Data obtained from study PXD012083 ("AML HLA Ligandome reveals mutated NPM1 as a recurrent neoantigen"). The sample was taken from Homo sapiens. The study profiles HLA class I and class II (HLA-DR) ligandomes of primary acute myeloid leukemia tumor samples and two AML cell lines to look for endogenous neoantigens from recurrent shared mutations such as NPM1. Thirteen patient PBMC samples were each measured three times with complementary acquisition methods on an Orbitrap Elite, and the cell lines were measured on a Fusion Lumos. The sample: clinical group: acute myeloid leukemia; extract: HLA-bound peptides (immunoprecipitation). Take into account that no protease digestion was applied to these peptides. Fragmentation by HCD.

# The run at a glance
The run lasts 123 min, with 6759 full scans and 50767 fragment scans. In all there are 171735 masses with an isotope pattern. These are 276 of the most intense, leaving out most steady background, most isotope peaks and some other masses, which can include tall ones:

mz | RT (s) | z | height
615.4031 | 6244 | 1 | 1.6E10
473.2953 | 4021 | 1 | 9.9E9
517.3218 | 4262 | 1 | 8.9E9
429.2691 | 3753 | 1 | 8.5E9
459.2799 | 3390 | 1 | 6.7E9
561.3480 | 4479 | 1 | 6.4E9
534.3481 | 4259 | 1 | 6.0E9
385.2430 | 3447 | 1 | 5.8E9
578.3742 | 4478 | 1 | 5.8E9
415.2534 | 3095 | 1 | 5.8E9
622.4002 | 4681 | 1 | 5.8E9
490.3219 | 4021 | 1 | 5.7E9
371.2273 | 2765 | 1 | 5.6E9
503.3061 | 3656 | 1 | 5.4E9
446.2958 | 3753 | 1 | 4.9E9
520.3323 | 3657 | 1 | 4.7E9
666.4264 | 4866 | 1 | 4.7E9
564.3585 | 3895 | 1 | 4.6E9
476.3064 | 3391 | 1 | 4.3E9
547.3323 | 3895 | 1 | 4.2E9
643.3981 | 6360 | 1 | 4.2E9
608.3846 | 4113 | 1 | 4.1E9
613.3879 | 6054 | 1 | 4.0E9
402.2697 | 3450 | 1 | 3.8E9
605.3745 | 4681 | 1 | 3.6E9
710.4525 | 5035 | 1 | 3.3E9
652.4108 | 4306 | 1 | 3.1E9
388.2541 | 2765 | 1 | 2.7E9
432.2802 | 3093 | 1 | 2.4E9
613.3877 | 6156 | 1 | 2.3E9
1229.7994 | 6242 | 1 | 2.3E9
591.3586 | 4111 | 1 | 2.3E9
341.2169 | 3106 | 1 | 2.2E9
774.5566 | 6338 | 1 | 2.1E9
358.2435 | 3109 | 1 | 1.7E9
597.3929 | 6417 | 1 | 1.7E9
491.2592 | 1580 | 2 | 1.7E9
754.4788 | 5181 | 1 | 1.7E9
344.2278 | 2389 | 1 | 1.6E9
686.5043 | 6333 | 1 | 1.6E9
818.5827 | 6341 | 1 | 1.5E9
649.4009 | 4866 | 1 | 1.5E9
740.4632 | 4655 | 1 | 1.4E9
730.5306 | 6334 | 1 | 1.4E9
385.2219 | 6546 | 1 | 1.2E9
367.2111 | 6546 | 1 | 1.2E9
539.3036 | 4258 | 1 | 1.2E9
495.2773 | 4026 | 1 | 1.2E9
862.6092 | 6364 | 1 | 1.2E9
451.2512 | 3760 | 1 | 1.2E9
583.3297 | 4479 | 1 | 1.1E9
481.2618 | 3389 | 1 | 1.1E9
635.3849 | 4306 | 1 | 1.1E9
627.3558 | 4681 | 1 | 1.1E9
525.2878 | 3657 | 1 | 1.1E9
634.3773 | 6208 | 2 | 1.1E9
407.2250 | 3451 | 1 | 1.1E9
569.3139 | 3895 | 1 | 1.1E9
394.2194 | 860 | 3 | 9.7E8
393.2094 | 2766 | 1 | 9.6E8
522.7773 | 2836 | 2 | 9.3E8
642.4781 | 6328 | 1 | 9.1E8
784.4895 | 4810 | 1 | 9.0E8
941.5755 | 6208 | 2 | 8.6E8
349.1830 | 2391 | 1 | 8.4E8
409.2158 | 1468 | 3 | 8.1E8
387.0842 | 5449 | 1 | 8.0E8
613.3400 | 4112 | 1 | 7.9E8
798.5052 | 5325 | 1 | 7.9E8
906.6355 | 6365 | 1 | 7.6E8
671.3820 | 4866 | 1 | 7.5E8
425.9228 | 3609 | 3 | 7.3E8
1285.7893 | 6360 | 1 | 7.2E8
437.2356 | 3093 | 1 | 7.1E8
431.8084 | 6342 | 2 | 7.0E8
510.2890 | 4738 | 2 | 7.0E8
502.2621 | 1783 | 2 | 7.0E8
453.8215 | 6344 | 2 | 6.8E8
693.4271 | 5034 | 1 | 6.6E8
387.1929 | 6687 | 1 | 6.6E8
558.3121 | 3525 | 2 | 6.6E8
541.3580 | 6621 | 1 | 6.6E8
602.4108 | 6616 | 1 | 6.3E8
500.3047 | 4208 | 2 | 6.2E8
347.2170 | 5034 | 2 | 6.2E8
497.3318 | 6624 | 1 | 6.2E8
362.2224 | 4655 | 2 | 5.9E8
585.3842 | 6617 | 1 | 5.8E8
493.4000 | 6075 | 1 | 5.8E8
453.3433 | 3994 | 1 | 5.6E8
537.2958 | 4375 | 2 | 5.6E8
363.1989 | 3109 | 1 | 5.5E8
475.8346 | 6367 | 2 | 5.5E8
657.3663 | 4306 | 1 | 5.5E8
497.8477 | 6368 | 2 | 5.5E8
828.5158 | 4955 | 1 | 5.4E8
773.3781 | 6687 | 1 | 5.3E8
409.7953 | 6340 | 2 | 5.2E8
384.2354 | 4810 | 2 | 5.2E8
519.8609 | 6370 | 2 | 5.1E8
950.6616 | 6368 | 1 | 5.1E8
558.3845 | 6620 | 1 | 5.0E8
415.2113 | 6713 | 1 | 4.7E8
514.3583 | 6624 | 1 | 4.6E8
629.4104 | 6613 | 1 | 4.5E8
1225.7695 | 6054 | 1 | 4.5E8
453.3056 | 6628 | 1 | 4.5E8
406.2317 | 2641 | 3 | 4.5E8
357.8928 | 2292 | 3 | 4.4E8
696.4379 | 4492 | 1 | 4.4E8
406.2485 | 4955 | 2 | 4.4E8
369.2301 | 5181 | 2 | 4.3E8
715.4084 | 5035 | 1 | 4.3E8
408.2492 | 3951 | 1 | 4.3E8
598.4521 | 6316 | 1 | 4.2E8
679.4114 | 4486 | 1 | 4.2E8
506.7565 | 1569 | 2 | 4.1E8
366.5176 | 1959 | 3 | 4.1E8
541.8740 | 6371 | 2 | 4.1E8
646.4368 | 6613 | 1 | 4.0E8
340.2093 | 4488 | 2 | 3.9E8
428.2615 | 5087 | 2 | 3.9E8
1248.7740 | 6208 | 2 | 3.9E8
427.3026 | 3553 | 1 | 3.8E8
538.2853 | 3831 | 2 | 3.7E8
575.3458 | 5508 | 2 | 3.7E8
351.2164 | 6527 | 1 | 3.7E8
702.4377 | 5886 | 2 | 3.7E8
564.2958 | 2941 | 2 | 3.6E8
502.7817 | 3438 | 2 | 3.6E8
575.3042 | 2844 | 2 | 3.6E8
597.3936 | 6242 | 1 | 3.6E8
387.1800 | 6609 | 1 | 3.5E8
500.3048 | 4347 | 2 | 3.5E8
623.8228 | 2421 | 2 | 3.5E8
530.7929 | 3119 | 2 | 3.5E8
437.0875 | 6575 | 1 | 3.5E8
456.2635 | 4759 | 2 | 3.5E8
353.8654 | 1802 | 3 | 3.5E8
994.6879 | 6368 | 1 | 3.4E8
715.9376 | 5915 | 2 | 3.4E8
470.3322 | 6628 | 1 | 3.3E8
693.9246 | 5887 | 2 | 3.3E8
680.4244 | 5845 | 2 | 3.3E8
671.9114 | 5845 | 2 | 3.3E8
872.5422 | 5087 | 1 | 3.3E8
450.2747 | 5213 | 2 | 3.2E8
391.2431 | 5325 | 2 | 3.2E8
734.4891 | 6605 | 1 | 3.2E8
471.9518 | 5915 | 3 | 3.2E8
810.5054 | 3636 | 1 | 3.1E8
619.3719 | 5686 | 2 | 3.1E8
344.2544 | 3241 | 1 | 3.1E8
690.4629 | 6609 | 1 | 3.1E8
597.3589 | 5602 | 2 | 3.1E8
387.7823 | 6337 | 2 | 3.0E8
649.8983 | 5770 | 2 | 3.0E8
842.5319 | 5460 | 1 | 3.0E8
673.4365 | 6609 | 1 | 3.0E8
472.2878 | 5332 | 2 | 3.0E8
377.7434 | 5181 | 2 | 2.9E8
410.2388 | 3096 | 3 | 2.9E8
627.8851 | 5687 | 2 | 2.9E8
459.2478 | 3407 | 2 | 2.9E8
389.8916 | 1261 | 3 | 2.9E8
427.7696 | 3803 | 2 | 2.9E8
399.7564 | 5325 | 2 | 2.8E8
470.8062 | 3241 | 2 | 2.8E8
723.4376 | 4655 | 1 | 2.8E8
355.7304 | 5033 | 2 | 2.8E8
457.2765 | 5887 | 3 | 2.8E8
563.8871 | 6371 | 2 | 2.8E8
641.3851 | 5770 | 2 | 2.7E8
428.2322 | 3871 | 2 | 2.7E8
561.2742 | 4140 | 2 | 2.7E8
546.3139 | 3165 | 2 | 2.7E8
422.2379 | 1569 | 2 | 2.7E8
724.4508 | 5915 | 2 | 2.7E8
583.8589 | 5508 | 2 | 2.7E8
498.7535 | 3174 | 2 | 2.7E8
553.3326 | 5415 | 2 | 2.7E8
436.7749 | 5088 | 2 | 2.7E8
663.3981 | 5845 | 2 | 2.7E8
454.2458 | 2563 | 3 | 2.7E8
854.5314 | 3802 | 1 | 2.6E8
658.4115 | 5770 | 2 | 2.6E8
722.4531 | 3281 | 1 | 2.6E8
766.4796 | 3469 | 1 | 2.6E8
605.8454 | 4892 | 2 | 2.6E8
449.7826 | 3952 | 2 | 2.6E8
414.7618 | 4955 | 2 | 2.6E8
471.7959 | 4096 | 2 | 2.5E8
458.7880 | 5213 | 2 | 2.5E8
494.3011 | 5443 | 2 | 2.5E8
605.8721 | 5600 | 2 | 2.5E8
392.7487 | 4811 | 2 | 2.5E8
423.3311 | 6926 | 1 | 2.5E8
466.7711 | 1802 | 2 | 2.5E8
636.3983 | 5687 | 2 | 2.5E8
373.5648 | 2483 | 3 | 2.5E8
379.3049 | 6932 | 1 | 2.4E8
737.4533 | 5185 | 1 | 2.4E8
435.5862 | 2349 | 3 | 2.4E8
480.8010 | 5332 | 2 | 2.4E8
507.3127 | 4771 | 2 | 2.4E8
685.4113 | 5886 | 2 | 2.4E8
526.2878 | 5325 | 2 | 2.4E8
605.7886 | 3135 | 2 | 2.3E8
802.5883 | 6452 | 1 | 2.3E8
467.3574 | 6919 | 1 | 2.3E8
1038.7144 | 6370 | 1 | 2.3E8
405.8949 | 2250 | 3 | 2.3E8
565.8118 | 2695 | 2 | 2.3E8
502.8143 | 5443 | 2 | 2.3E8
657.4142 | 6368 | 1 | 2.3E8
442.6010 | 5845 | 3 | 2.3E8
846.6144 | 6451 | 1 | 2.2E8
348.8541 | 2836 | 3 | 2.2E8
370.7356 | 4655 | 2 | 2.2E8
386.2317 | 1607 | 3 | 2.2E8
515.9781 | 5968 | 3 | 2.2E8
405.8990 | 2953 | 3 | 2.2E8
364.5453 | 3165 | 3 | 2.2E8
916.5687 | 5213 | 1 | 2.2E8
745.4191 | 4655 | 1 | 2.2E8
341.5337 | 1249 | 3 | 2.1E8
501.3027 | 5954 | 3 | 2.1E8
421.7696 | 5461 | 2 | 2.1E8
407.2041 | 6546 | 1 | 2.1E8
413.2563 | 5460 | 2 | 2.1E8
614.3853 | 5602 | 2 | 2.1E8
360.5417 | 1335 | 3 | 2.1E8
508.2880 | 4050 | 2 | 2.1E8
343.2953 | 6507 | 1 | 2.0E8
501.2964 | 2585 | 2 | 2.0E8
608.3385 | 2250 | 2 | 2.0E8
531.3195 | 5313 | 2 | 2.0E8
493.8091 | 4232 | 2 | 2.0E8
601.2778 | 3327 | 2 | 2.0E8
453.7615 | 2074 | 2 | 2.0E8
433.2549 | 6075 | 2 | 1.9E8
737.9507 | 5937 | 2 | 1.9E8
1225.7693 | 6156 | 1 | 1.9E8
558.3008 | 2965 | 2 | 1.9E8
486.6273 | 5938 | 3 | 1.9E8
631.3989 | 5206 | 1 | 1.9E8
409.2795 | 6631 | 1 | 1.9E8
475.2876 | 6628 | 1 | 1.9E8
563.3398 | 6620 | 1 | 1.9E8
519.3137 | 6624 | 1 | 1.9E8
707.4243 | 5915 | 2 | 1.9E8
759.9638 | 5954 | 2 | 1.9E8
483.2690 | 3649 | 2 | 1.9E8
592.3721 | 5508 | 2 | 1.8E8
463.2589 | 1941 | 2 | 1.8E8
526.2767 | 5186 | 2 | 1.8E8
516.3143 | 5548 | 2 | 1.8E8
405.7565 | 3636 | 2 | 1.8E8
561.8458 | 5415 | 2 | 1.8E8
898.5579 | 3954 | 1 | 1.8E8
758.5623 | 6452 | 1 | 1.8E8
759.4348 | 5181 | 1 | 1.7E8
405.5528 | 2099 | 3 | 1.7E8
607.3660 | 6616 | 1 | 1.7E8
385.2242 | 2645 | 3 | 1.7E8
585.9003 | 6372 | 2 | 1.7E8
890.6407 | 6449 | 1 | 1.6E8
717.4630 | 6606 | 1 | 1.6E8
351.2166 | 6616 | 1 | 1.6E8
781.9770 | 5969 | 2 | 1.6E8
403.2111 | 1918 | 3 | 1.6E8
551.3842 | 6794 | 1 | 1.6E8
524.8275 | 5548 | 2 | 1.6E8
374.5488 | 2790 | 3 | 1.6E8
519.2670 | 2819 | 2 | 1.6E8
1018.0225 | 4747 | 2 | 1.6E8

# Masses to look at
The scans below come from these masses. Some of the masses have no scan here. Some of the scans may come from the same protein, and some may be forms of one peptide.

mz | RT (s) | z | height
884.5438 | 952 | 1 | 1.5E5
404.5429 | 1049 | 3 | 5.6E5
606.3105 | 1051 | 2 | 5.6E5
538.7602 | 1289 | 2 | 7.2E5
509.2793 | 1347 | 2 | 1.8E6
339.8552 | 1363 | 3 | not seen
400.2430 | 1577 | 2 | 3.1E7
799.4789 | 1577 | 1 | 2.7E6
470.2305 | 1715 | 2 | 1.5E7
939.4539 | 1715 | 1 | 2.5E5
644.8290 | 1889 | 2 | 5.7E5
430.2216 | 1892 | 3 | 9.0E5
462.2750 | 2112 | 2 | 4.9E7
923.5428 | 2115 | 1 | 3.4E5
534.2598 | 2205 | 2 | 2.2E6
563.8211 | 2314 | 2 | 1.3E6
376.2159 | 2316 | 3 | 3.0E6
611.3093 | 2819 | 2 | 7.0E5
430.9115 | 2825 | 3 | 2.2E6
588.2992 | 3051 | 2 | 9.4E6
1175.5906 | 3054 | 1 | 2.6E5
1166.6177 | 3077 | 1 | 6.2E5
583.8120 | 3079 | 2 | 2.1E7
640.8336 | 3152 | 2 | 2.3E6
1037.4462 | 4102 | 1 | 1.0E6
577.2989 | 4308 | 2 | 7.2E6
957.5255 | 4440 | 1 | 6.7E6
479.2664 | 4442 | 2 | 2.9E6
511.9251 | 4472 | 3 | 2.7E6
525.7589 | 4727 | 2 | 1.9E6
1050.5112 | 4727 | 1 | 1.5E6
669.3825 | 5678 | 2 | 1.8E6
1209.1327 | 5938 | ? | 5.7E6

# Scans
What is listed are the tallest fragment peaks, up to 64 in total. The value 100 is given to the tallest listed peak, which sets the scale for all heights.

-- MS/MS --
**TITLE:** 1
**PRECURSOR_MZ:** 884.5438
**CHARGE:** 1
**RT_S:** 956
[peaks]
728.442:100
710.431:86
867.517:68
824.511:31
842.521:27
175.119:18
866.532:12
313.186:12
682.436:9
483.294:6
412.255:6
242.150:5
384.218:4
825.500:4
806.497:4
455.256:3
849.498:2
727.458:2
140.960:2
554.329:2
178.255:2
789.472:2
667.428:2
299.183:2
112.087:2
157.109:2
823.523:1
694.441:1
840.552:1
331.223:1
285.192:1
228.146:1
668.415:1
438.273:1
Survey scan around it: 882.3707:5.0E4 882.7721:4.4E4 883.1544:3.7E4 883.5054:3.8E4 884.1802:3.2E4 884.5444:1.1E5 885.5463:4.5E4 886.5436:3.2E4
Assigned peaks: 112.087 R-NH3 immonium; 157.109 y1-H2O; 175.119 y1; 228.146 int AR; 242.150 b3; 285.192 a4; 299.183 int AAR; 313.186 b4; 331.223 y2; 412.255 b5; 483.294 b6; 554.329 b7; 682.436 a8; 710.431 b8; 866.532 p-H2O; 867.517 p-NH3
First choice: AVAAVAARR
Confidence: 80%
Other possibilities: SPKVAARR (15%)
The evidence is split between these peptides.
Source protein: Neutral alpha-glucosidase AB (GANAB, Q14697), if the peptide is right

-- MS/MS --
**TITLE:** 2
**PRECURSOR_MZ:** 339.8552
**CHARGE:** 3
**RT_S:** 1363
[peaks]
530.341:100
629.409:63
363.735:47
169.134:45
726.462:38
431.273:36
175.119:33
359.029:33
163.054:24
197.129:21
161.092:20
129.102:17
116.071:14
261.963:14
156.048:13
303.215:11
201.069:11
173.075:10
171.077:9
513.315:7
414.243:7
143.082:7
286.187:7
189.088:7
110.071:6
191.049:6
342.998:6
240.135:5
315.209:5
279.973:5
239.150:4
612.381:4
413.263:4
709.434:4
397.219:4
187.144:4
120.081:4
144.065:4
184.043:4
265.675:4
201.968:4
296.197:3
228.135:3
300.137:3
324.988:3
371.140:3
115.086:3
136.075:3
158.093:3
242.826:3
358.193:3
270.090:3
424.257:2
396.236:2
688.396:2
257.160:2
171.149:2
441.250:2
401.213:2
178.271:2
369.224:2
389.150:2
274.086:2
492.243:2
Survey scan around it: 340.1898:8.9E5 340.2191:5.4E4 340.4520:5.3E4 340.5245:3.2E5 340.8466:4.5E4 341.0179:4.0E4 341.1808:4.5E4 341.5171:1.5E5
Assigned peaks: 158.093 y1-NH3; 161.092 a2; 163.054 int SC-CO; 169.134 int PV-CO; 171.077 b2-H2O; 173.075 int CP-CO; 175.119 y1; 189.088 b2; 191.049 int SC; 197.129 int PV; 201.069 int CP; 228.135 int VQ; 242.826 y6³⁺; 257.160 y4-NH3²⁺; 265.675 y4²⁺; 274.086 b3-H2O; 286.187 y2-NH3; 296.197 int PVV; 300.137 int CPV; 303.215 y2; 315.209 y5²⁺; 363.735 y6²⁺; 371.140 b4-H2O; 389.150 b4; 413.263 y3-H2O; 414.243 y3-NH3; 424.257 int PVVQ; 431.273 y3; 513.315 y4-NH3; 530.341 y4; 612.381 y5-NH3; 629.409 y5; 709.434 y6-NH3; 726.462 y6
First choice: TSCPVVQKR
Confidence: 99%
Source protein: Nucleolar protein 11 (NOL11, Q9H8H0)

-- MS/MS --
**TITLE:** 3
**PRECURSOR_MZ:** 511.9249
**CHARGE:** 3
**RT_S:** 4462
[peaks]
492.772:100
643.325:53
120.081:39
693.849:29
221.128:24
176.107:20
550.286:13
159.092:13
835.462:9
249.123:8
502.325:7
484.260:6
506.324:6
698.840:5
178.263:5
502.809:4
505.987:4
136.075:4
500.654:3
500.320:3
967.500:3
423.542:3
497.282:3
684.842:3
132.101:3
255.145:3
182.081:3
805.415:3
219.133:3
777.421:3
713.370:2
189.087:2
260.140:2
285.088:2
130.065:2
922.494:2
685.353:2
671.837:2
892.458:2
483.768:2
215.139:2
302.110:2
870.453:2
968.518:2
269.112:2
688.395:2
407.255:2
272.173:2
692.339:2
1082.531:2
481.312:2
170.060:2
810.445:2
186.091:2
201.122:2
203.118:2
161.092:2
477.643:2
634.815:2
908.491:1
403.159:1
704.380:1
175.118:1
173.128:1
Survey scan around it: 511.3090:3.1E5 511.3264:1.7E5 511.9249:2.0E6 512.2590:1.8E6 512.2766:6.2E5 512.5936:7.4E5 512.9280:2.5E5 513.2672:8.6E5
Assigned peaks: 120.081 F immonium; 159.092 W immonium; 175.118 y1; 221.128 a2; 249.123 b2; 255.145 y2-NH3; 272.173 y2; 403.159 int TWD; 483.768 y8-H2O²⁺; 484.260 y8-NH3²⁺; 492.772 y8²⁺; 497.282 y4; 550.286 y9²⁺; 634.815 y10-NH3²⁺; 643.325 y10²⁺; 684.842 y11-H2O²⁺; 693.849 y11²⁺; 713.370 int PSRFPQ; 870.453 y7-NH3; 1082.531 y9-NH3
First choice: FTWDPSRFPQPR
Confidence: 98%
Source protein: Neutral alpha-glucosidase AB (GANAB, Q14697)

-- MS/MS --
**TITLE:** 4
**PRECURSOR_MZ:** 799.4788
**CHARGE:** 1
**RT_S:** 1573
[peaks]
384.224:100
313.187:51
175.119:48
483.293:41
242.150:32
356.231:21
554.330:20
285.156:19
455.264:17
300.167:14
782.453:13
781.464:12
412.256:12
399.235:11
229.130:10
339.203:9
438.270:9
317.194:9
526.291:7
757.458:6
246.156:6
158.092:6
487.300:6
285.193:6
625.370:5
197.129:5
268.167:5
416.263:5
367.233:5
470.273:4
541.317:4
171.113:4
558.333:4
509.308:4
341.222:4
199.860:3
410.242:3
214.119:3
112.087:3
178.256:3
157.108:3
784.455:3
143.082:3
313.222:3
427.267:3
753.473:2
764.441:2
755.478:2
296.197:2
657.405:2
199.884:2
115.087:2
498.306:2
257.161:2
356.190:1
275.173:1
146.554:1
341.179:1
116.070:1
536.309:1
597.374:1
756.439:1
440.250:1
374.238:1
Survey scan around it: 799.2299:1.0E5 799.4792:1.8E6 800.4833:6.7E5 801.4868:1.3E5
Assigned peaks: 112.087 R-NH3 immonium; 115.087 a2; 143.082 b2; 157.108 y1-H2O; 171.113 int AV; 175.119 y1; 242.150 b3; 246.156 y2; 285.193 a4; 313.187 b4; 317.194 y3; 341.222 int VAAV; 356.231 a5; 384.224 b5; 399.235 y4-NH3; 416.263 y4; 470.273 y5-NH3; 483.293 b6; 487.300 y5; 554.330 b7; 558.333 y6; 597.374 a8; 625.370 b8; 657.405 y7; 781.464 p-H2O; 782.453 p-NH3
First choice: AAVAAVAAR
Confidence: 99%
Source protein: Neutral alpha-glucosidase AB (GANAB, Q14697)

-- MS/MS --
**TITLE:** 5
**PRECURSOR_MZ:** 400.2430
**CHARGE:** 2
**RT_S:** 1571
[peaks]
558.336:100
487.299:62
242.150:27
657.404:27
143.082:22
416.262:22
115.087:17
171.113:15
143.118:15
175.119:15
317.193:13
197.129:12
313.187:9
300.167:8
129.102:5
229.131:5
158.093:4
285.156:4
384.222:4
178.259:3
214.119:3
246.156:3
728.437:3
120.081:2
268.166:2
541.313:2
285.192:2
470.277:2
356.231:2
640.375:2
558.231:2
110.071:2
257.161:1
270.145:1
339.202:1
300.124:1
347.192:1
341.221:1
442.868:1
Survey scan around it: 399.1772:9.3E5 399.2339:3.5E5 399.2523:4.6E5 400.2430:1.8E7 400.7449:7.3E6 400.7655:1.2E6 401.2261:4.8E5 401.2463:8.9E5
The same neutral mass as scan 4, at another charge and at about the same time. Shared peaks include that scan's b5, y1, y2, y3, y4, y5, y6 and y7.
Assigned peaks: 115.087 a2; 143.082 b2; 143.118 int AV-CO; 158.093 y1-NH3; 171.113 int AV; 175.119 y1; 229.131 y2-NH3; 242.150 b3; 246.156 y2; 285.192 a4; 300.167 y3-NH3; 313.187 b4; 317.193 y3; 341.221 int VAAV; 356.231 a5; 384.222 b5; 416.262 y4; 470.277 y5-NH3; 487.299 y5; 541.313 y6-NH3; 558.336 y6; 640.375 y7-NH3; 657.404 y7; 728.437 y8
First choice: AAVAAVAAR
Confidence: 99%
Source protein: Neutral alpha-glucosidase AB (GANAB, Q14697)

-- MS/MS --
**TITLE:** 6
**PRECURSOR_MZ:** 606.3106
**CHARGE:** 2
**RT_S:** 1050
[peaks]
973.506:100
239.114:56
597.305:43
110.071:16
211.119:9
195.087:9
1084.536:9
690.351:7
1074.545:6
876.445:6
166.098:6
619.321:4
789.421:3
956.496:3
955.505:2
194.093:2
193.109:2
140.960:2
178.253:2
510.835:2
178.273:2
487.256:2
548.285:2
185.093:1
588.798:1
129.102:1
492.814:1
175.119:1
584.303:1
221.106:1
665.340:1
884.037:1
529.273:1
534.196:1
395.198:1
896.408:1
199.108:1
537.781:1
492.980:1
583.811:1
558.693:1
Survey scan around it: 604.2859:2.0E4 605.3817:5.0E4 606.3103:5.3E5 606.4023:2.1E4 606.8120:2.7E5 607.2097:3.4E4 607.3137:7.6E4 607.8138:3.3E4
Assigned peaks: 110.071 H immonium; 175.119 y1; 185.093 int PS; 199.108 int TP; 211.119 a2; 221.106 b2-H2O; 239.114 b2; 487.256 y10²⁺; 529.273 y11-NH3²⁺; 537.781 y11²⁺; 548.285 y5; 597.305 p-H2O²⁺; 619.321 y6; 690.351 y7; 789.421 y8; 876.445 y9; 955.505 y10-H2O; 973.506 y10; 1074.545 y11
First choice: HTPSVAASSQAR
Confidence: 99%
Source protein: Dedicator of cytokinesis protein 8 (DOCK8, Q8NF50)

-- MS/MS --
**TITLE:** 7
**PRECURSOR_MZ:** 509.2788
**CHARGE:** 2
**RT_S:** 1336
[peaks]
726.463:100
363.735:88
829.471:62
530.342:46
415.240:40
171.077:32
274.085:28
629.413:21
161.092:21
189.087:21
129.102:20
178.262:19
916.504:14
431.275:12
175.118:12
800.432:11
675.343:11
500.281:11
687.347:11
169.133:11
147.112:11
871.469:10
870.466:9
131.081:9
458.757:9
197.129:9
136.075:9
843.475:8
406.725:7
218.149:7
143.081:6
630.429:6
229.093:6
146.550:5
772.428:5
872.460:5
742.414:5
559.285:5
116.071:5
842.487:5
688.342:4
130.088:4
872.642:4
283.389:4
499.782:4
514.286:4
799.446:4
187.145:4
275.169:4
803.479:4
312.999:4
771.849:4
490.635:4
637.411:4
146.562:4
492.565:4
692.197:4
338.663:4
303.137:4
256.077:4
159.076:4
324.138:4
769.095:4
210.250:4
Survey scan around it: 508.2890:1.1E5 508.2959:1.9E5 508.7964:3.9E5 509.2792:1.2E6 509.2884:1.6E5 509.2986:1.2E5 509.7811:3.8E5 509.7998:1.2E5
The same neutral mass as scan 2, at another charge and at about the same time. Recurring here: that scan's b2, y1, y3, y4, y5, y6 and y6²⁺.
Assigned peaks: 161.092 a2; 169.133 int PV-CO; 171.077 b2-H2O; 175.118 y1; 189.087 b2; 197.129 int PV; 274.085 b3-H2O; 363.735 y6²⁺; 406.725 y7-NH3²⁺; 415.240 y7²⁺; 431.275 y3; 458.757 y8²⁺; 500.281 p-H2O²⁺; 530.342 y4; 629.413 y5; 726.463 y6; 829.471 y7; 916.504 y8
First choice: TSCPVVQKR
Confidence: 99%
Source protein: Nucleolar protein 11 (NOL11, Q9H8H0)

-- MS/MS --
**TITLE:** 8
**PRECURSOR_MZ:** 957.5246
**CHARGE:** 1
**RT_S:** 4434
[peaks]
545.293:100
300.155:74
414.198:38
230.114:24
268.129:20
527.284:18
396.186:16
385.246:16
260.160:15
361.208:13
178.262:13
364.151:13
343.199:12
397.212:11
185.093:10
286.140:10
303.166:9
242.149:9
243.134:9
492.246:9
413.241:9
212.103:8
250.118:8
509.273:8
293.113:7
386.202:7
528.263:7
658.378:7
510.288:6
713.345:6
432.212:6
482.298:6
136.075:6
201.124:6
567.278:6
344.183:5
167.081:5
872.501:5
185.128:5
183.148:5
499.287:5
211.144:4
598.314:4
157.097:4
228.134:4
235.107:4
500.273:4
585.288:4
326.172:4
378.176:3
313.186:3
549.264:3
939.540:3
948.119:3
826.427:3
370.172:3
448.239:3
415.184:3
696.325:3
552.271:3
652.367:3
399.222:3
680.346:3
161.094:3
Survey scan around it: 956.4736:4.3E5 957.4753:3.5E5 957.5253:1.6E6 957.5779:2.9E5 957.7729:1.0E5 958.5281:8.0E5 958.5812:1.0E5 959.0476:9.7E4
Assigned peaks: 157.097 int PS-CO; 167.081 int PS-H2O; 183.148 int LP-CO; 185.093 int PS; 185.128 b2; 211.144 int LP; 212.103 int TQ-H2O; 230.114 int TQ; 242.149 y2-H2O; 260.160 y2; 268.129 int PST-H2O; 286.140 int PST; 300.155 b3; 326.172 int DLP; 343.199 y3-H2O; 361.208 y3; 385.246 a4; 399.222 int LPST; 413.241 b4; 414.198 int PSTQ; 448.239 y4; 482.298 a5; 510.288 b5; 527.284 y5-H2O; 528.263 y5-NH3; 545.293 y5; 658.378 y6; 826.427 b8
First choice: IADLPSTQL
Confidence: 99%
Source protein: Dedicator of cytokinesis protein 8 (DOCK8, Q8NF50)

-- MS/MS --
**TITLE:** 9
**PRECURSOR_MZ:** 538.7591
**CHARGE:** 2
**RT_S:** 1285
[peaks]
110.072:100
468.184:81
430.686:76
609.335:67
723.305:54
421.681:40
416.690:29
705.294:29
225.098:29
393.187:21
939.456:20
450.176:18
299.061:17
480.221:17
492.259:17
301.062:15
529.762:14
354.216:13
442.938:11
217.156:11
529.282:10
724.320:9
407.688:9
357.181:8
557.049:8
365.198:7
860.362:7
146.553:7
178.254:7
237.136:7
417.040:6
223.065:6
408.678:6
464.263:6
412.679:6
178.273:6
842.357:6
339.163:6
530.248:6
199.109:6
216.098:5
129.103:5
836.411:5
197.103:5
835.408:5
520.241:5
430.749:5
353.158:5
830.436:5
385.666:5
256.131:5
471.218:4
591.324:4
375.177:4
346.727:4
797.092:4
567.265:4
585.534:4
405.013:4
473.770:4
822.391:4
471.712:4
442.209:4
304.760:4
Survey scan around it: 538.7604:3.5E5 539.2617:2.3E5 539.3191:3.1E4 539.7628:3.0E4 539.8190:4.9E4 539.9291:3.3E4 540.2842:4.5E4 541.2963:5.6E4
Assigned peaks: 110.072 H immonium; 197.103 a2; 216.098 int SQ; 217.156 y2; 225.098 b2; 237.136 int HV; 256.131 int PGT; 353.158 b3; 354.216 y3; 393.187 int PGTH; 421.681 b8-H2O²⁺; 430.686 b8²⁺; 450.176 b4-H2O; 468.184 b4; 471.218 b9-H2O²⁺; 471.712 b9-NH3²⁺; 480.221 b9²⁺; 492.259 int PGTHV; 530.248 p-NH3²⁺; 591.324 y6-H2O; 609.335 y6; 705.294 b7-H2O; 723.305 b7; 842.357 b8-H2O; 860.362 b8; 939.456 y9
First choice: HSQDPGTHVV
Confidence: 99%
Source protein: Nucleolar protein 11 (NOL11, Q9H8H0)

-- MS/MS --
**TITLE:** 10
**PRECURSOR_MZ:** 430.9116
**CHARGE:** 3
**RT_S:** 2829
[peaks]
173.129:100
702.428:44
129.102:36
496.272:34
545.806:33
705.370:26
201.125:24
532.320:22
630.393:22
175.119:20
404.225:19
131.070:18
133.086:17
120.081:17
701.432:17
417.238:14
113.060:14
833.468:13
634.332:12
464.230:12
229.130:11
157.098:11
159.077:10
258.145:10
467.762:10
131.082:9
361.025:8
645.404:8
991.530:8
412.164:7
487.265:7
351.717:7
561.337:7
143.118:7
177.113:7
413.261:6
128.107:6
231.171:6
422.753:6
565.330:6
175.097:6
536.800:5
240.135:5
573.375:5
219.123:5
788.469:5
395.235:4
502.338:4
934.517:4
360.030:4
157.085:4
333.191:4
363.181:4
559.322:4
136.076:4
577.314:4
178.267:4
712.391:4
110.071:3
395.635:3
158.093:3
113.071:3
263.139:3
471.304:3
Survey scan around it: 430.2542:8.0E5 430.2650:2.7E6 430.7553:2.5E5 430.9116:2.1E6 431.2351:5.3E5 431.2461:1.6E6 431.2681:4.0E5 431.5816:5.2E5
Assigned peaks: 129.102 int VG-CO; 131.082 int GT-CO; 157.098 int VG; 158.093 y1-NH3; 159.077 int GT; 173.129 a2; 175.119 y1; 201.125 b2; 240.135 int VGT-H2O; 258.145 int VGT; 333.191 y3; 351.717 y7²⁺; 404.225 y4; 417.238 y8²⁺; 467.762 y9²⁺; 487.265 y10-H2O²⁺; 496.272 y10²⁺; 532.320 y5; 536.800 y11-H2O²⁺; 545.806 y11²⁺; 645.404 y6; 702.428 y7; 833.468 y8; 934.517 y9; 991.530 y10
First choice: TVVGTMGLKATGR
Confidence: 99%
Source protein: NAD-dependent protein deacylase sirtuin-6 (SIRT6, Q8N6T7)

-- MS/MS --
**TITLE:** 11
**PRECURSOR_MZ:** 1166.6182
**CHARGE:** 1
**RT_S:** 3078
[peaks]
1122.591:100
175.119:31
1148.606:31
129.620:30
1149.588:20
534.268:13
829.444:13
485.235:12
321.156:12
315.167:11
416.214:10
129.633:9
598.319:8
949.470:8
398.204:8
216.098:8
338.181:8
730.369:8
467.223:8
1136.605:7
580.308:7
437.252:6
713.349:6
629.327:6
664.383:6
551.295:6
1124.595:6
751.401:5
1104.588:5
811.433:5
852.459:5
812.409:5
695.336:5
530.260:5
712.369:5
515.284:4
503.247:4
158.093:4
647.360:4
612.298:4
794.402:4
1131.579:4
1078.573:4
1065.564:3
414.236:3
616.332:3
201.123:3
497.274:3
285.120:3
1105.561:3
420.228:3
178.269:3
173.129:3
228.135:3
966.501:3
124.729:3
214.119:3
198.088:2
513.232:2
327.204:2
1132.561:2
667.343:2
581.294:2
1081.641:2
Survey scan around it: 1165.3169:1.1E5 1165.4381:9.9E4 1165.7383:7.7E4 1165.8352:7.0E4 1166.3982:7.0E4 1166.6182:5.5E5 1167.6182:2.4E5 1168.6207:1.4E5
Assigned peaks: 173.129 a2; 175.119 y1; 198.088 int NT-H2O; 201.123 b2; 214.119 int VN; 216.098 int NT; 228.135 int LN; 315.167 b3; 327.204 int LNV; 338.181 y2; 414.236 int SLNV; 416.214 b4; 437.252 y3; 485.235 b5-H2O; 503.247 b5; 551.295 y4; 598.319 b6-H2O; 616.332 b6; 647.360 y5-NH3; 664.383 y5; 712.369 b7-H2O; 713.349 b7-NH3; 730.369 b7; 751.401 y6; 811.433 b8-H2O; 812.409 b8-NH3; 829.444 b8; 852.459 y7; 949.470 y8-NH3; 966.501 y8; 1065.564 y9; 1148.606 p-H2O; 1149.588 p-NH3
First choice: TVNTSLNVYR
Confidence: 99%
Source protein: Complex I assembly factor TIMMDC1, mitochondrial (TIMMDC1, Q9NPL8)

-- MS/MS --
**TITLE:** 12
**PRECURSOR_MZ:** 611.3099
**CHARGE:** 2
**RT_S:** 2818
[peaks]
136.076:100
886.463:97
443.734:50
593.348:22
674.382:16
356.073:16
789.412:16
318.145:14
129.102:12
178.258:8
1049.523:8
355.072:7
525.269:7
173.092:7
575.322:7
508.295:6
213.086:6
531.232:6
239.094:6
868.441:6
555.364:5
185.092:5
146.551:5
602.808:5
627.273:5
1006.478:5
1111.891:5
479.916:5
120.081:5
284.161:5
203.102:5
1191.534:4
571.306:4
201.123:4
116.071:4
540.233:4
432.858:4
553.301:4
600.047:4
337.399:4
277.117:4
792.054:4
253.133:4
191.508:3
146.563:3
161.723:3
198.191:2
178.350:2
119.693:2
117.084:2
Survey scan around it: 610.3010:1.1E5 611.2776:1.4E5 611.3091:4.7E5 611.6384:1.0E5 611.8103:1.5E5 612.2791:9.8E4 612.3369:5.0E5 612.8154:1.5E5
Assigned peaks: 129.102 y1-H2O; 136.076 Y immonium; 173.092 b2; 185.092 int PD-CO; 201.123 int SI; 213.086 int PD; 318.145 b3-H2O; 443.734 y8²⁺; 525.269 y9²⁺; 627.273 int PDVNNS; 674.382 y6; 789.412 y7; 886.463 y8; 1049.523 y9
First choice: ATYPDVNNSIK
Confidence: 98%
Source protein: Vacuolar protein sorting-associated protein 26A (VPS26A, O75436)

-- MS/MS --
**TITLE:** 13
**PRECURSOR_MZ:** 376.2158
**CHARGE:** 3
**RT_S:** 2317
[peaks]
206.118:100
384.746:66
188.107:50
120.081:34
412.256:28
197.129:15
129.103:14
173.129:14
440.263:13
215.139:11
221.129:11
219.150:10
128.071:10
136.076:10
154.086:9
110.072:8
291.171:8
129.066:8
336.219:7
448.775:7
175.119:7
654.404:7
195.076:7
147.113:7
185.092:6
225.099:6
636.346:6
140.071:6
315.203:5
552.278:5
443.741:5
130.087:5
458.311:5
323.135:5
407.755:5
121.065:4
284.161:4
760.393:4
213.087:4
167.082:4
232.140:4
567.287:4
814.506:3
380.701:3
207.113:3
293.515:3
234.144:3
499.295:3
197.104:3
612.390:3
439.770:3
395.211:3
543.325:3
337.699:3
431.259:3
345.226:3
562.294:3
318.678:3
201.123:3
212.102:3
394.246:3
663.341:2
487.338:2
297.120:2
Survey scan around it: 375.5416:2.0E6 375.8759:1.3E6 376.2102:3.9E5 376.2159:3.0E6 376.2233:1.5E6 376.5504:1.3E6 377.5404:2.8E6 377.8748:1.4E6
Assigned peaks: 175.119 y1; 213.087 b2-H2O; 232.140 y2; 336.219 y6²⁺; 345.226 y3; 384.746 y7²⁺; 440.263 y8-NH3²⁺; 448.775 y8²⁺; 458.311 y4; 499.295 y9²⁺; 654.404 y6-NH3
First choice: ETQPGRLLGR
Confidence: 99%
Source protein: Sideroflexin-4 (SFXN4, Q6P4A7)

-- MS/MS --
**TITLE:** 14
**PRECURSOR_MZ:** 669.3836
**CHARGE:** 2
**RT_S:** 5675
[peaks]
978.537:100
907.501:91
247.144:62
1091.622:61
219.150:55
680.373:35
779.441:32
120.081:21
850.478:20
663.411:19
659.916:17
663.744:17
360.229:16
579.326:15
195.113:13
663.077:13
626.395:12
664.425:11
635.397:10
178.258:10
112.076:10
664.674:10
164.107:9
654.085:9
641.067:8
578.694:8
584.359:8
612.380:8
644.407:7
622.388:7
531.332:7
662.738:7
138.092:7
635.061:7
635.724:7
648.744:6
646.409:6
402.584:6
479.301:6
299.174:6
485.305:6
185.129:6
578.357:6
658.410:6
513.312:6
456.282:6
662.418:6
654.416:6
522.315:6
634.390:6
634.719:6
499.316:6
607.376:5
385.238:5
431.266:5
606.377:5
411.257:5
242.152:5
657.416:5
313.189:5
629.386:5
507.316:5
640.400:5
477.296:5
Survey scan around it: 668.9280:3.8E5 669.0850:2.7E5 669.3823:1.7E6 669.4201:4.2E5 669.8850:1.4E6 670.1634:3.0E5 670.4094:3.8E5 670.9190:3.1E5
Assigned peaks: 120.081 F immonium; 185.129 int IA; 219.150 a2; 242.152 int IAG; 247.144 b2; 299.174 int AGAV; 313.189 int IAGA; 360.229 b3; 431.266 b4; 579.326 y5; 680.373 y6; 779.441 y7; 850.478 y8; 907.501 y9; 978.537 y10; 1091.622 y11
First choice: FVIAGAVTGSLFR
Confidence: 99%
Source protein: Complex I assembly factor TIMMDC1, mitochondrial (TIMMDC1, Q9NPL8)

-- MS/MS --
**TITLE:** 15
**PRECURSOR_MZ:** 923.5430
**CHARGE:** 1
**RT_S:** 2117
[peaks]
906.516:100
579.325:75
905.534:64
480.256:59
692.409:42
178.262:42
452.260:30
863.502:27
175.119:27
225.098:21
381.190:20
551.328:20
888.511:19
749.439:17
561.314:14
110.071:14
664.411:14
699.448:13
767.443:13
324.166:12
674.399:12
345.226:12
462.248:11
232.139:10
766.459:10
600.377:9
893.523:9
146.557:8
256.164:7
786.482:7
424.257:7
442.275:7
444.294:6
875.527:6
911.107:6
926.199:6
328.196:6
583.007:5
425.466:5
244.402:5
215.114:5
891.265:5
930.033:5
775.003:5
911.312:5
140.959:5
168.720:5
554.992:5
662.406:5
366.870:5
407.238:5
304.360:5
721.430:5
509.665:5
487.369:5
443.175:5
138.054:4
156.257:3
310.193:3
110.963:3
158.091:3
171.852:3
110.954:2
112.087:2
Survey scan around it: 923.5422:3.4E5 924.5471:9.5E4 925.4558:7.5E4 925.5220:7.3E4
Assigned peaks: 110.071 H immonium; 112.087 R-NH3 immonium; 175.119 y1; 225.098 b2; 232.139 y2; 256.164 int VGV; 324.166 b3; 345.226 y3; 381.190 b4; 444.294 y4; 452.260 a5; 462.248 b5-H2O; 480.256 b5; 551.328 a6; 561.314 b6-H2O; 579.325 b6; 600.377 y6; 664.411 a7; 674.399 b7-H2O; 692.409 b7; 699.448 y7; 749.439 b8; 786.482 y8; 905.534 p-H2O; 906.516 p-NH3
First choice: HSVGVVIGR
Confidence: 99%
Source protein: Far upstream element-binding protein 2 (KHSRP, Q92945)

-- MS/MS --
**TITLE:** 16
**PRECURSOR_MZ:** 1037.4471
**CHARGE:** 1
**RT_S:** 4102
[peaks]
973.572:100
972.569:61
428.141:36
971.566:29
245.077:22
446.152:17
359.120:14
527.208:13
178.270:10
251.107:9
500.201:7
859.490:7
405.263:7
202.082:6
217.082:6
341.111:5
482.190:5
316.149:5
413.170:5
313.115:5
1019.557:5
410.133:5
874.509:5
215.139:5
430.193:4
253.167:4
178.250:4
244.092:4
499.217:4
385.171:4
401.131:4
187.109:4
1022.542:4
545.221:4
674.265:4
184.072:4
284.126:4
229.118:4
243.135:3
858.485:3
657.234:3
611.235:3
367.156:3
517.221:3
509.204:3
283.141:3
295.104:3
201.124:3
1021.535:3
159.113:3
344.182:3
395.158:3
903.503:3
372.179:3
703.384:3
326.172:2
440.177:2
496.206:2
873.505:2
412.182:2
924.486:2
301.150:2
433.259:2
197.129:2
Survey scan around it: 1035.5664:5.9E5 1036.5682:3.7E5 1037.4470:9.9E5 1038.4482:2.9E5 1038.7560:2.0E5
Assigned peaks: 217.082 a2; 245.077 b2; 251.107 y2; 283.141 int NSV-H2O; 301.150 int NSV; 316.149 int SVE; 326.172 int ELT-H2O; 344.182 int ELT; 359.120 b3; 428.141 b4-H2O; 430.193 int ENSV; 446.152 b4; 527.208 b5-H2O; 545.221 b5; 657.234 b6-NH3; 674.265 b6
First choice: DENSVELTM
Confidence: 99%
Source protein: Neutral alpha-glucosidase AB (GANAB, Q14697)

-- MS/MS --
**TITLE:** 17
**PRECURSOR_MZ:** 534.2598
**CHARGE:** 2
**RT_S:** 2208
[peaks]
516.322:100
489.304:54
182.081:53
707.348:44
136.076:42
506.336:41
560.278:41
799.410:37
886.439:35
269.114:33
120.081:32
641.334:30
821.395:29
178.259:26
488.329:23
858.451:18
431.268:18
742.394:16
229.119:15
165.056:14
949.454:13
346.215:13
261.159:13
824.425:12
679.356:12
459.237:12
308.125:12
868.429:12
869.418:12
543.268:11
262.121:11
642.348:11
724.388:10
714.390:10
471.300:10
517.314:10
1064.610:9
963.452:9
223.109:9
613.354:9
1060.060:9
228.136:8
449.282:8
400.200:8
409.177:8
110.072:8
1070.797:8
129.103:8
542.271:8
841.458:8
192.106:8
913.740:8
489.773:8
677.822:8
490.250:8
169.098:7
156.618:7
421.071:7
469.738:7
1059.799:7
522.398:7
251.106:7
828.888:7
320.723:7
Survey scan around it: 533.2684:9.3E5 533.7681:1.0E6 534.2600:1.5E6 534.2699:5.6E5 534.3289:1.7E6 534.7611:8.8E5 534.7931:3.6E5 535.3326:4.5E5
Assigned peaks: 136.076 Y immonium; 182.081 y1; 251.106 y2-H2O; 269.114 y2; 308.125 y3-H2O; 400.200 b3; 409.177 y4-H2O; 641.334 b5; 714.390 a6; 724.388 b6-H2O; 742.394 b6; 799.410 b7; 824.425 y7; 868.429 b8-H2O; 869.418 b8-NH3; 886.439 b8
First choice: NERLQTGSY
Confidence: 99%
Source protein: Dedicator of cytokinesis protein 8 (DOCK8, Q8NF50)

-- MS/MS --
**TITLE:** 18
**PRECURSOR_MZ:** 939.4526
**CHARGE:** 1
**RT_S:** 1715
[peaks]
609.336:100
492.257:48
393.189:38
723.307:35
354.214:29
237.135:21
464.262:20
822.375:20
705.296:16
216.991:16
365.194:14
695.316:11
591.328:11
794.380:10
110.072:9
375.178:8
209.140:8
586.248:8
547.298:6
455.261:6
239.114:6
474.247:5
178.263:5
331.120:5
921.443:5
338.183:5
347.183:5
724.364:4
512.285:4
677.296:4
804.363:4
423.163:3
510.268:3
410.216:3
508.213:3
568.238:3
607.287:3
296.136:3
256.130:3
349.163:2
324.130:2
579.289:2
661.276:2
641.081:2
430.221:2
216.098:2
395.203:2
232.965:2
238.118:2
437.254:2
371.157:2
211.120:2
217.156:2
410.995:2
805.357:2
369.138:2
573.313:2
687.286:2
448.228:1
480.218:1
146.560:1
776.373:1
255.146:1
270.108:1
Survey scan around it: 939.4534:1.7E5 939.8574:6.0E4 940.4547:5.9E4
Against scan 9, this peptide measures about 137.06 Da lighter. Shared peaks include that scan's y2, y3 and y6. Moved by the same mass: scan 9's b3 to 216.098 (b2 here), b7 to 586.248 (b6 here), b8 to 723.307 (b7 here).
Assigned peaks: 110.072 H immonium; 209.140 int HV-CO; 211.120 int TH-CO; 216.098 b2; 217.156 y2; 237.135 int HV; 238.118 int PGT-H2O; 239.114 int TH; 256.130 int PGT; 270.108 int DPG; 296.136 int GTH; 338.183 int THV; 354.214 y3; 371.157 int DPGT; 393.189 int PGTH; 395.203 int GTHV; 437.254 y4-H2O; 455.261 y4; 492.257 int PGTHV; 512.285 y5; 568.238 b6-H2O; 586.248 b6; 591.328 y6-H2O; 609.336 y6; 695.316 a7; 705.296 b7-H2O; 723.307 b7; 724.364 y7; 794.380 a8; 804.363 b8-H2O; 822.375 b8; 921.443 p-H2O
First choice: SQDPGTHVV
Confidence: 99%
Source protein: Nucleolar protein 11 (NOL11, Q9H8H0)

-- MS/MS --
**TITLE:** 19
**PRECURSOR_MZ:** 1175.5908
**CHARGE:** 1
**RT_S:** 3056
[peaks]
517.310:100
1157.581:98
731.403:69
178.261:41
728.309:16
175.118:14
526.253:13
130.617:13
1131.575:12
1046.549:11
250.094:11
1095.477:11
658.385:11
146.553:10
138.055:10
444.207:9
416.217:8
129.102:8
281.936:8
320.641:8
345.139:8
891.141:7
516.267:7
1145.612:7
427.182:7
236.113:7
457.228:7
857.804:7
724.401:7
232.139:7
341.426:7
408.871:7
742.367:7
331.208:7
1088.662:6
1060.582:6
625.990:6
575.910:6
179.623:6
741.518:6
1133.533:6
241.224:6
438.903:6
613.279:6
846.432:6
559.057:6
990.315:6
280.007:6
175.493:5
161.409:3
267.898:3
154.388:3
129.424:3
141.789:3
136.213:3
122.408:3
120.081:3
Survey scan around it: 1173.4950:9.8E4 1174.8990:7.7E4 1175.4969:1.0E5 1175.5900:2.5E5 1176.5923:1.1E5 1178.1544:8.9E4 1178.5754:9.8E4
Assigned peaks: 175.118 y1; 232.139 y2; 331.208 y3; 517.310 y5; 526.253 b5-H2O; 728.309 b7-H2O; 731.403 y7; 846.432 y8; 1046.549 y10; 1157.581 p-H2O
First choice: EVTDVDSVVGR
Confidence: 99%
Source protein: Dedicator of cytokinesis protein 8 (DOCK8, Q8NF50)

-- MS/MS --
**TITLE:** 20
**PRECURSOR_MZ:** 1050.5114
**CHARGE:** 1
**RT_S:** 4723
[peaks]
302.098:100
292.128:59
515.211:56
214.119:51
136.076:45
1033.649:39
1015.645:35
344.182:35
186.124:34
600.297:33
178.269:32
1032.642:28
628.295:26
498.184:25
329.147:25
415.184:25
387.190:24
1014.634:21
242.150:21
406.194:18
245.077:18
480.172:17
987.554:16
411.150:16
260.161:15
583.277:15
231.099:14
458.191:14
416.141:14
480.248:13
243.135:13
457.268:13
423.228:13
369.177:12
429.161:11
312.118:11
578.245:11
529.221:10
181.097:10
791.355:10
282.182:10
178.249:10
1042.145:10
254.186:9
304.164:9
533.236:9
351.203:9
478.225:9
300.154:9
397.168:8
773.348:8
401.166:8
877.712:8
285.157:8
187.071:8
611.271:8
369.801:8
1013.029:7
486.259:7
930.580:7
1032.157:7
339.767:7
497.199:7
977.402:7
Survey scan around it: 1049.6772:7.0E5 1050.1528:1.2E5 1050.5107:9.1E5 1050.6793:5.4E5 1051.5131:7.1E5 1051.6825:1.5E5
Assigned peaks: 136.076 Y immonium; 186.124 a2; 214.119 b2; 242.150 y2-H2O; 260.161 y2; 300.154 int EGI; 302.098 int DEG; 329.147 b3; 401.166 int VDEG; 415.184 int DEGI; 423.228 y3; 458.191 b4; 497.199 b5-H2O; 498.184 b5-NH3; 515.211 b5; 600.297 a6; 611.271 b6-NH3; 628.295 b6; 773.348 b7-H2O; 791.355 b7
First choice: NVDEGIYQL
Confidence: 99%
Source protein: Rho guanine nucleotide exchange factor 2 (ARHGEF2, Q92974)

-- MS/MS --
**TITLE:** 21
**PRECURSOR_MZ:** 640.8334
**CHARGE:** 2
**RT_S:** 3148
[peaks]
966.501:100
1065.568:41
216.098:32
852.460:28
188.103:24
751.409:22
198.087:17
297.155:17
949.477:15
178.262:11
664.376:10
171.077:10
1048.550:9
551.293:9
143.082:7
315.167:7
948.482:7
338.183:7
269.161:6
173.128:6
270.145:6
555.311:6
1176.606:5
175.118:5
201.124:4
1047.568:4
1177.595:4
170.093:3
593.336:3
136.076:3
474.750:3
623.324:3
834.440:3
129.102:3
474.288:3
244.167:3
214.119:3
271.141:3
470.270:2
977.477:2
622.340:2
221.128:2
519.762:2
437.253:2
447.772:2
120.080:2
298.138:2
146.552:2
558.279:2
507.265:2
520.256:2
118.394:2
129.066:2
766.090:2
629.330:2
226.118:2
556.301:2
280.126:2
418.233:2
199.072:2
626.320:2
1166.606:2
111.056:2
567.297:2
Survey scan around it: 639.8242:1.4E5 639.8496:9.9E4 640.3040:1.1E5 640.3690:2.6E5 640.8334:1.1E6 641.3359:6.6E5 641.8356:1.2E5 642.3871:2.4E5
Compared with scan 11, the neutral mass is about 114.04 Da heavier. The peaks in common include scan 11's y2, y3, y4, y5, y6, y7, y8 and y9. Shifted by that mass: scan 11's b2 to 315.167 (b3 here).
Assigned peaks: 136.076 Y immonium; 173.128 int TV-CO; 175.118 y1; 188.103 a2; 198.087 b2-H2O; 199.072 b2-NH3; 201.124 int TV; 214.119 int VN; 216.098 b2; 297.155 b3-H2O; 298.138 b3-NH3; 315.167 b3; 338.183 y2; 437.253 y3; 474.750 y8-H2O²⁺; 551.293 y4; 664.376 y5; 751.409 y6; 834.440 y7-H2O; 852.460 y7; 948.482 y8-H2O; 949.477 y8-NH3; 966.501 y8; 1047.568 y9-H2O; 1048.550 y9-NH3; 1065.568 y9; 1166.606 y10
First choice: NTVNTSLNVYR
Confidence: 99%
Source protein: Complex I assembly factor TIMMDC1, mitochondrial (TIMMDC1, Q9NPL8)

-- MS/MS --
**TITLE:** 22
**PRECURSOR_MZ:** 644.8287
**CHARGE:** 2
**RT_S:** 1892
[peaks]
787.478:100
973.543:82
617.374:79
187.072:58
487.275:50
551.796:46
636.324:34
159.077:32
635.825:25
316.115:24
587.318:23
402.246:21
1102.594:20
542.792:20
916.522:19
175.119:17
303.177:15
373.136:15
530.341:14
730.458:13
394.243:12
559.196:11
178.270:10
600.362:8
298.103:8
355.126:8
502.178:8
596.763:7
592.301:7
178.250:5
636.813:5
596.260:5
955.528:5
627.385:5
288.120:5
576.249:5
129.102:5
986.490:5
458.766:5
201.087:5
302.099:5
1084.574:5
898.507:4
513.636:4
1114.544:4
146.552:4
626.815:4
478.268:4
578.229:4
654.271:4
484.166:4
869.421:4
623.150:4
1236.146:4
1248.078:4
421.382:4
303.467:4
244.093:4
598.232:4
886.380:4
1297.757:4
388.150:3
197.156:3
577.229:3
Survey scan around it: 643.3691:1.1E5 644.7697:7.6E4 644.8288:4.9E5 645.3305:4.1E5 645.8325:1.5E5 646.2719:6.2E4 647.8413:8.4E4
Assigned peaks: 159.077 a2; 175.119 y1; 187.072 b2; 201.087 int AE; 244.093 int GEG; 288.120 a3; 298.103 b3-H2O; 303.177 y2; 316.115 b3; 355.126 b4-H2O; 373.136 b4; 394.243 y7²⁺; 402.246 y3; 458.766 y8²⁺; 478.268 y9-H2O²⁺; 484.166 b5-H2O; 487.275 y9²⁺; 502.178 b5; 530.341 y4; 542.792 y10-H2O²⁺; 551.796 y10²⁺; 559.196 b6; 587.318 y11²⁺; 617.374 y5; 635.825 p-H2O²⁺; 636.324 p-H2O²⁺ 13C; 654.271 b7-H2O; 730.458 y6; 787.478 y7; 898.507 y8-H2O; 916.522 y8; 955.528 y9-H2O; 973.543 y9; 1084.574 y10-H2O; 1102.594 y10; 1114.544 b11
First choice: DAEGEGISKVQR
Confidence: 99%
Source protein: Dedicator of cytokinesis protein 8 (DOCK8, Q8NF50)

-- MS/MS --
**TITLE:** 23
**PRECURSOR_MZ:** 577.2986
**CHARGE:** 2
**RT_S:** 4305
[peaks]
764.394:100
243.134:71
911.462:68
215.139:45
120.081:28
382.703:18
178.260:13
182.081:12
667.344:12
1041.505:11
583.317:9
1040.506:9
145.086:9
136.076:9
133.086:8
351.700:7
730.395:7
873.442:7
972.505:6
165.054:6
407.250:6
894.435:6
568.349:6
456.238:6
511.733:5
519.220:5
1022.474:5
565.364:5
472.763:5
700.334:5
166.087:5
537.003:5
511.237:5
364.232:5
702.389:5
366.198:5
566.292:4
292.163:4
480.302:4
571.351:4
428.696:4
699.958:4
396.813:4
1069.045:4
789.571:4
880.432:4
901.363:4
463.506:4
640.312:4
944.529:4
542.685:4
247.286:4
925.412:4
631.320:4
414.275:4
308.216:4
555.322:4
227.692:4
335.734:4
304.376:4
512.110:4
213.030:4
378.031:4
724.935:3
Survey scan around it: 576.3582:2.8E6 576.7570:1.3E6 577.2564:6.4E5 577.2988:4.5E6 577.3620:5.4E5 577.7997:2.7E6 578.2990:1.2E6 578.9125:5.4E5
Assigned peaks: 120.081 F immonium; 136.076 Y immonium; 182.081 y1; 215.139 a2; 243.134 b2; 382.703 y6²⁺; 456.238 y7²⁺; 566.292 y4; 583.317 int PTREV; 667.344 y5; 764.394 y6; 873.442 b7; 894.435 y7-NH3; 911.462 y7; 972.505 b8; 1040.506 y8; 1041.505 y8 13C
First choice: LEFPTREVY
Confidence: 99%
Source protein: Dedicator of cytokinesis protein 8 (DOCK8, Q8NF50)

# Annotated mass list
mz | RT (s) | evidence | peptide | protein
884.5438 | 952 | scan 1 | AVAAVAARR (uncertain) | GANAB, if the peptide is right
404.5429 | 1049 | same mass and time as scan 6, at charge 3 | HTPSVAASSQAR | DOCK8
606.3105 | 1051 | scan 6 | HTPSVAASSQAR | DOCK8
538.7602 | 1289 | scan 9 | HSQDPGTHVV | NOL11
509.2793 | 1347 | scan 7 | TSCPVVQKR | NOL11
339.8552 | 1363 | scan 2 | TSCPVVQKR | NOL11
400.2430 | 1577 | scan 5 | AAVAAVAAR | GANAB
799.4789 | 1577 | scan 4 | AAVAAVAAR | GANAB
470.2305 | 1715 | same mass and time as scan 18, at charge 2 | SQDPGTHVV | NOL11
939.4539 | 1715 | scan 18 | SQDPGTHVV | NOL11
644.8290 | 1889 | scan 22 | DAEGEGISKVQR | DOCK8
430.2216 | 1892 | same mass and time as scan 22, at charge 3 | DAEGEGISKVQR | DOCK8
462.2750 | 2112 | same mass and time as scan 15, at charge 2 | HSVGVVIGR | KHSRP
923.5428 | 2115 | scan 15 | HSVGVVIGR | KHSRP
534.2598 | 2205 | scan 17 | NERLQTGSY | DOCK8
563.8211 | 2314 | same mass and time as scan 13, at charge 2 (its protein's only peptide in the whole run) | ETQPGRLLGR | SFXN4 (rests on one peptide)
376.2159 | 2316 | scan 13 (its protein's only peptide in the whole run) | ETQPGRLLGR | SFXN4 (rests on one peptide)
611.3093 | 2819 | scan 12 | ATYPDVNNSIK | VPS26A
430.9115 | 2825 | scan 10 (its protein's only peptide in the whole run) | TVVGTMGLKATGR | SIRT6 (rests on one peptide)
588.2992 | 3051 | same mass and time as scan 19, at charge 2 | EVTDVDSVVGR | DOCK8
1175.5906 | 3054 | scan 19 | EVTDVDSVVGR | DOCK8
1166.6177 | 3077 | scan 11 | TVNTSLNVYR | TIMMDC1
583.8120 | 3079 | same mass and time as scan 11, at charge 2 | TVNTSLNVYR | TIMMDC1
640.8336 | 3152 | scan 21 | NTVNTSLNVYR | TIMMDC1
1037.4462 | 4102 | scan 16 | DENSVELTM | GANAB
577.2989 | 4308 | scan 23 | LEFPTREVY | DOCK8
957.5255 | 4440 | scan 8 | IADLPSTQL | DOCK8
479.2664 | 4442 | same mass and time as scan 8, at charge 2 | IADLPSTQL | DOCK8
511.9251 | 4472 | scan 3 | FTWDPSRFPQPR | GANAB
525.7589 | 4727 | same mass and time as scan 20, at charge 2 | NVDEGIYQL | ARHGEF2
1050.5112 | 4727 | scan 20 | NVDEGIYQL | ARHGEF2
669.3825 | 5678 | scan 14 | FVIAGAVTGSLFR | TIMMDC1
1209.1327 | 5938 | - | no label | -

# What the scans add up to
- Scans 2, 7, 9 and 18: 3 peptides of Nucleolar protein 11 (NOL11, Q9H8H0). These scans cover residues 347-356 and 576-584 of its 719 residues.
- Scans 3, 4, 5 and 16: 3 peptides of Neutral alpha-glucosidase AB (GANAB, Q14697). These scans cover residues 2-10, 134-142 and 439-450 of its 944 residues. Scan 1 may belong here too.
- Scans 6, 8, 17, 19, 22 and 23: 6 peptides of Dedicator of cytokinesis protein 8 (DOCK8, Q8NF50). These scans cover residues 319-330, 420-430, 545-553, 676-684, 1172-1183 and 1316-1324 of its 2099 residues.
- Scans 11, 14 and 21: 3 peptides of Complex I assembly factor TIMMDC1, mitochondrial (TIMMDC1, Q9NPL8). These scans cover residues 150-160 and 168-180 of its 285 residues.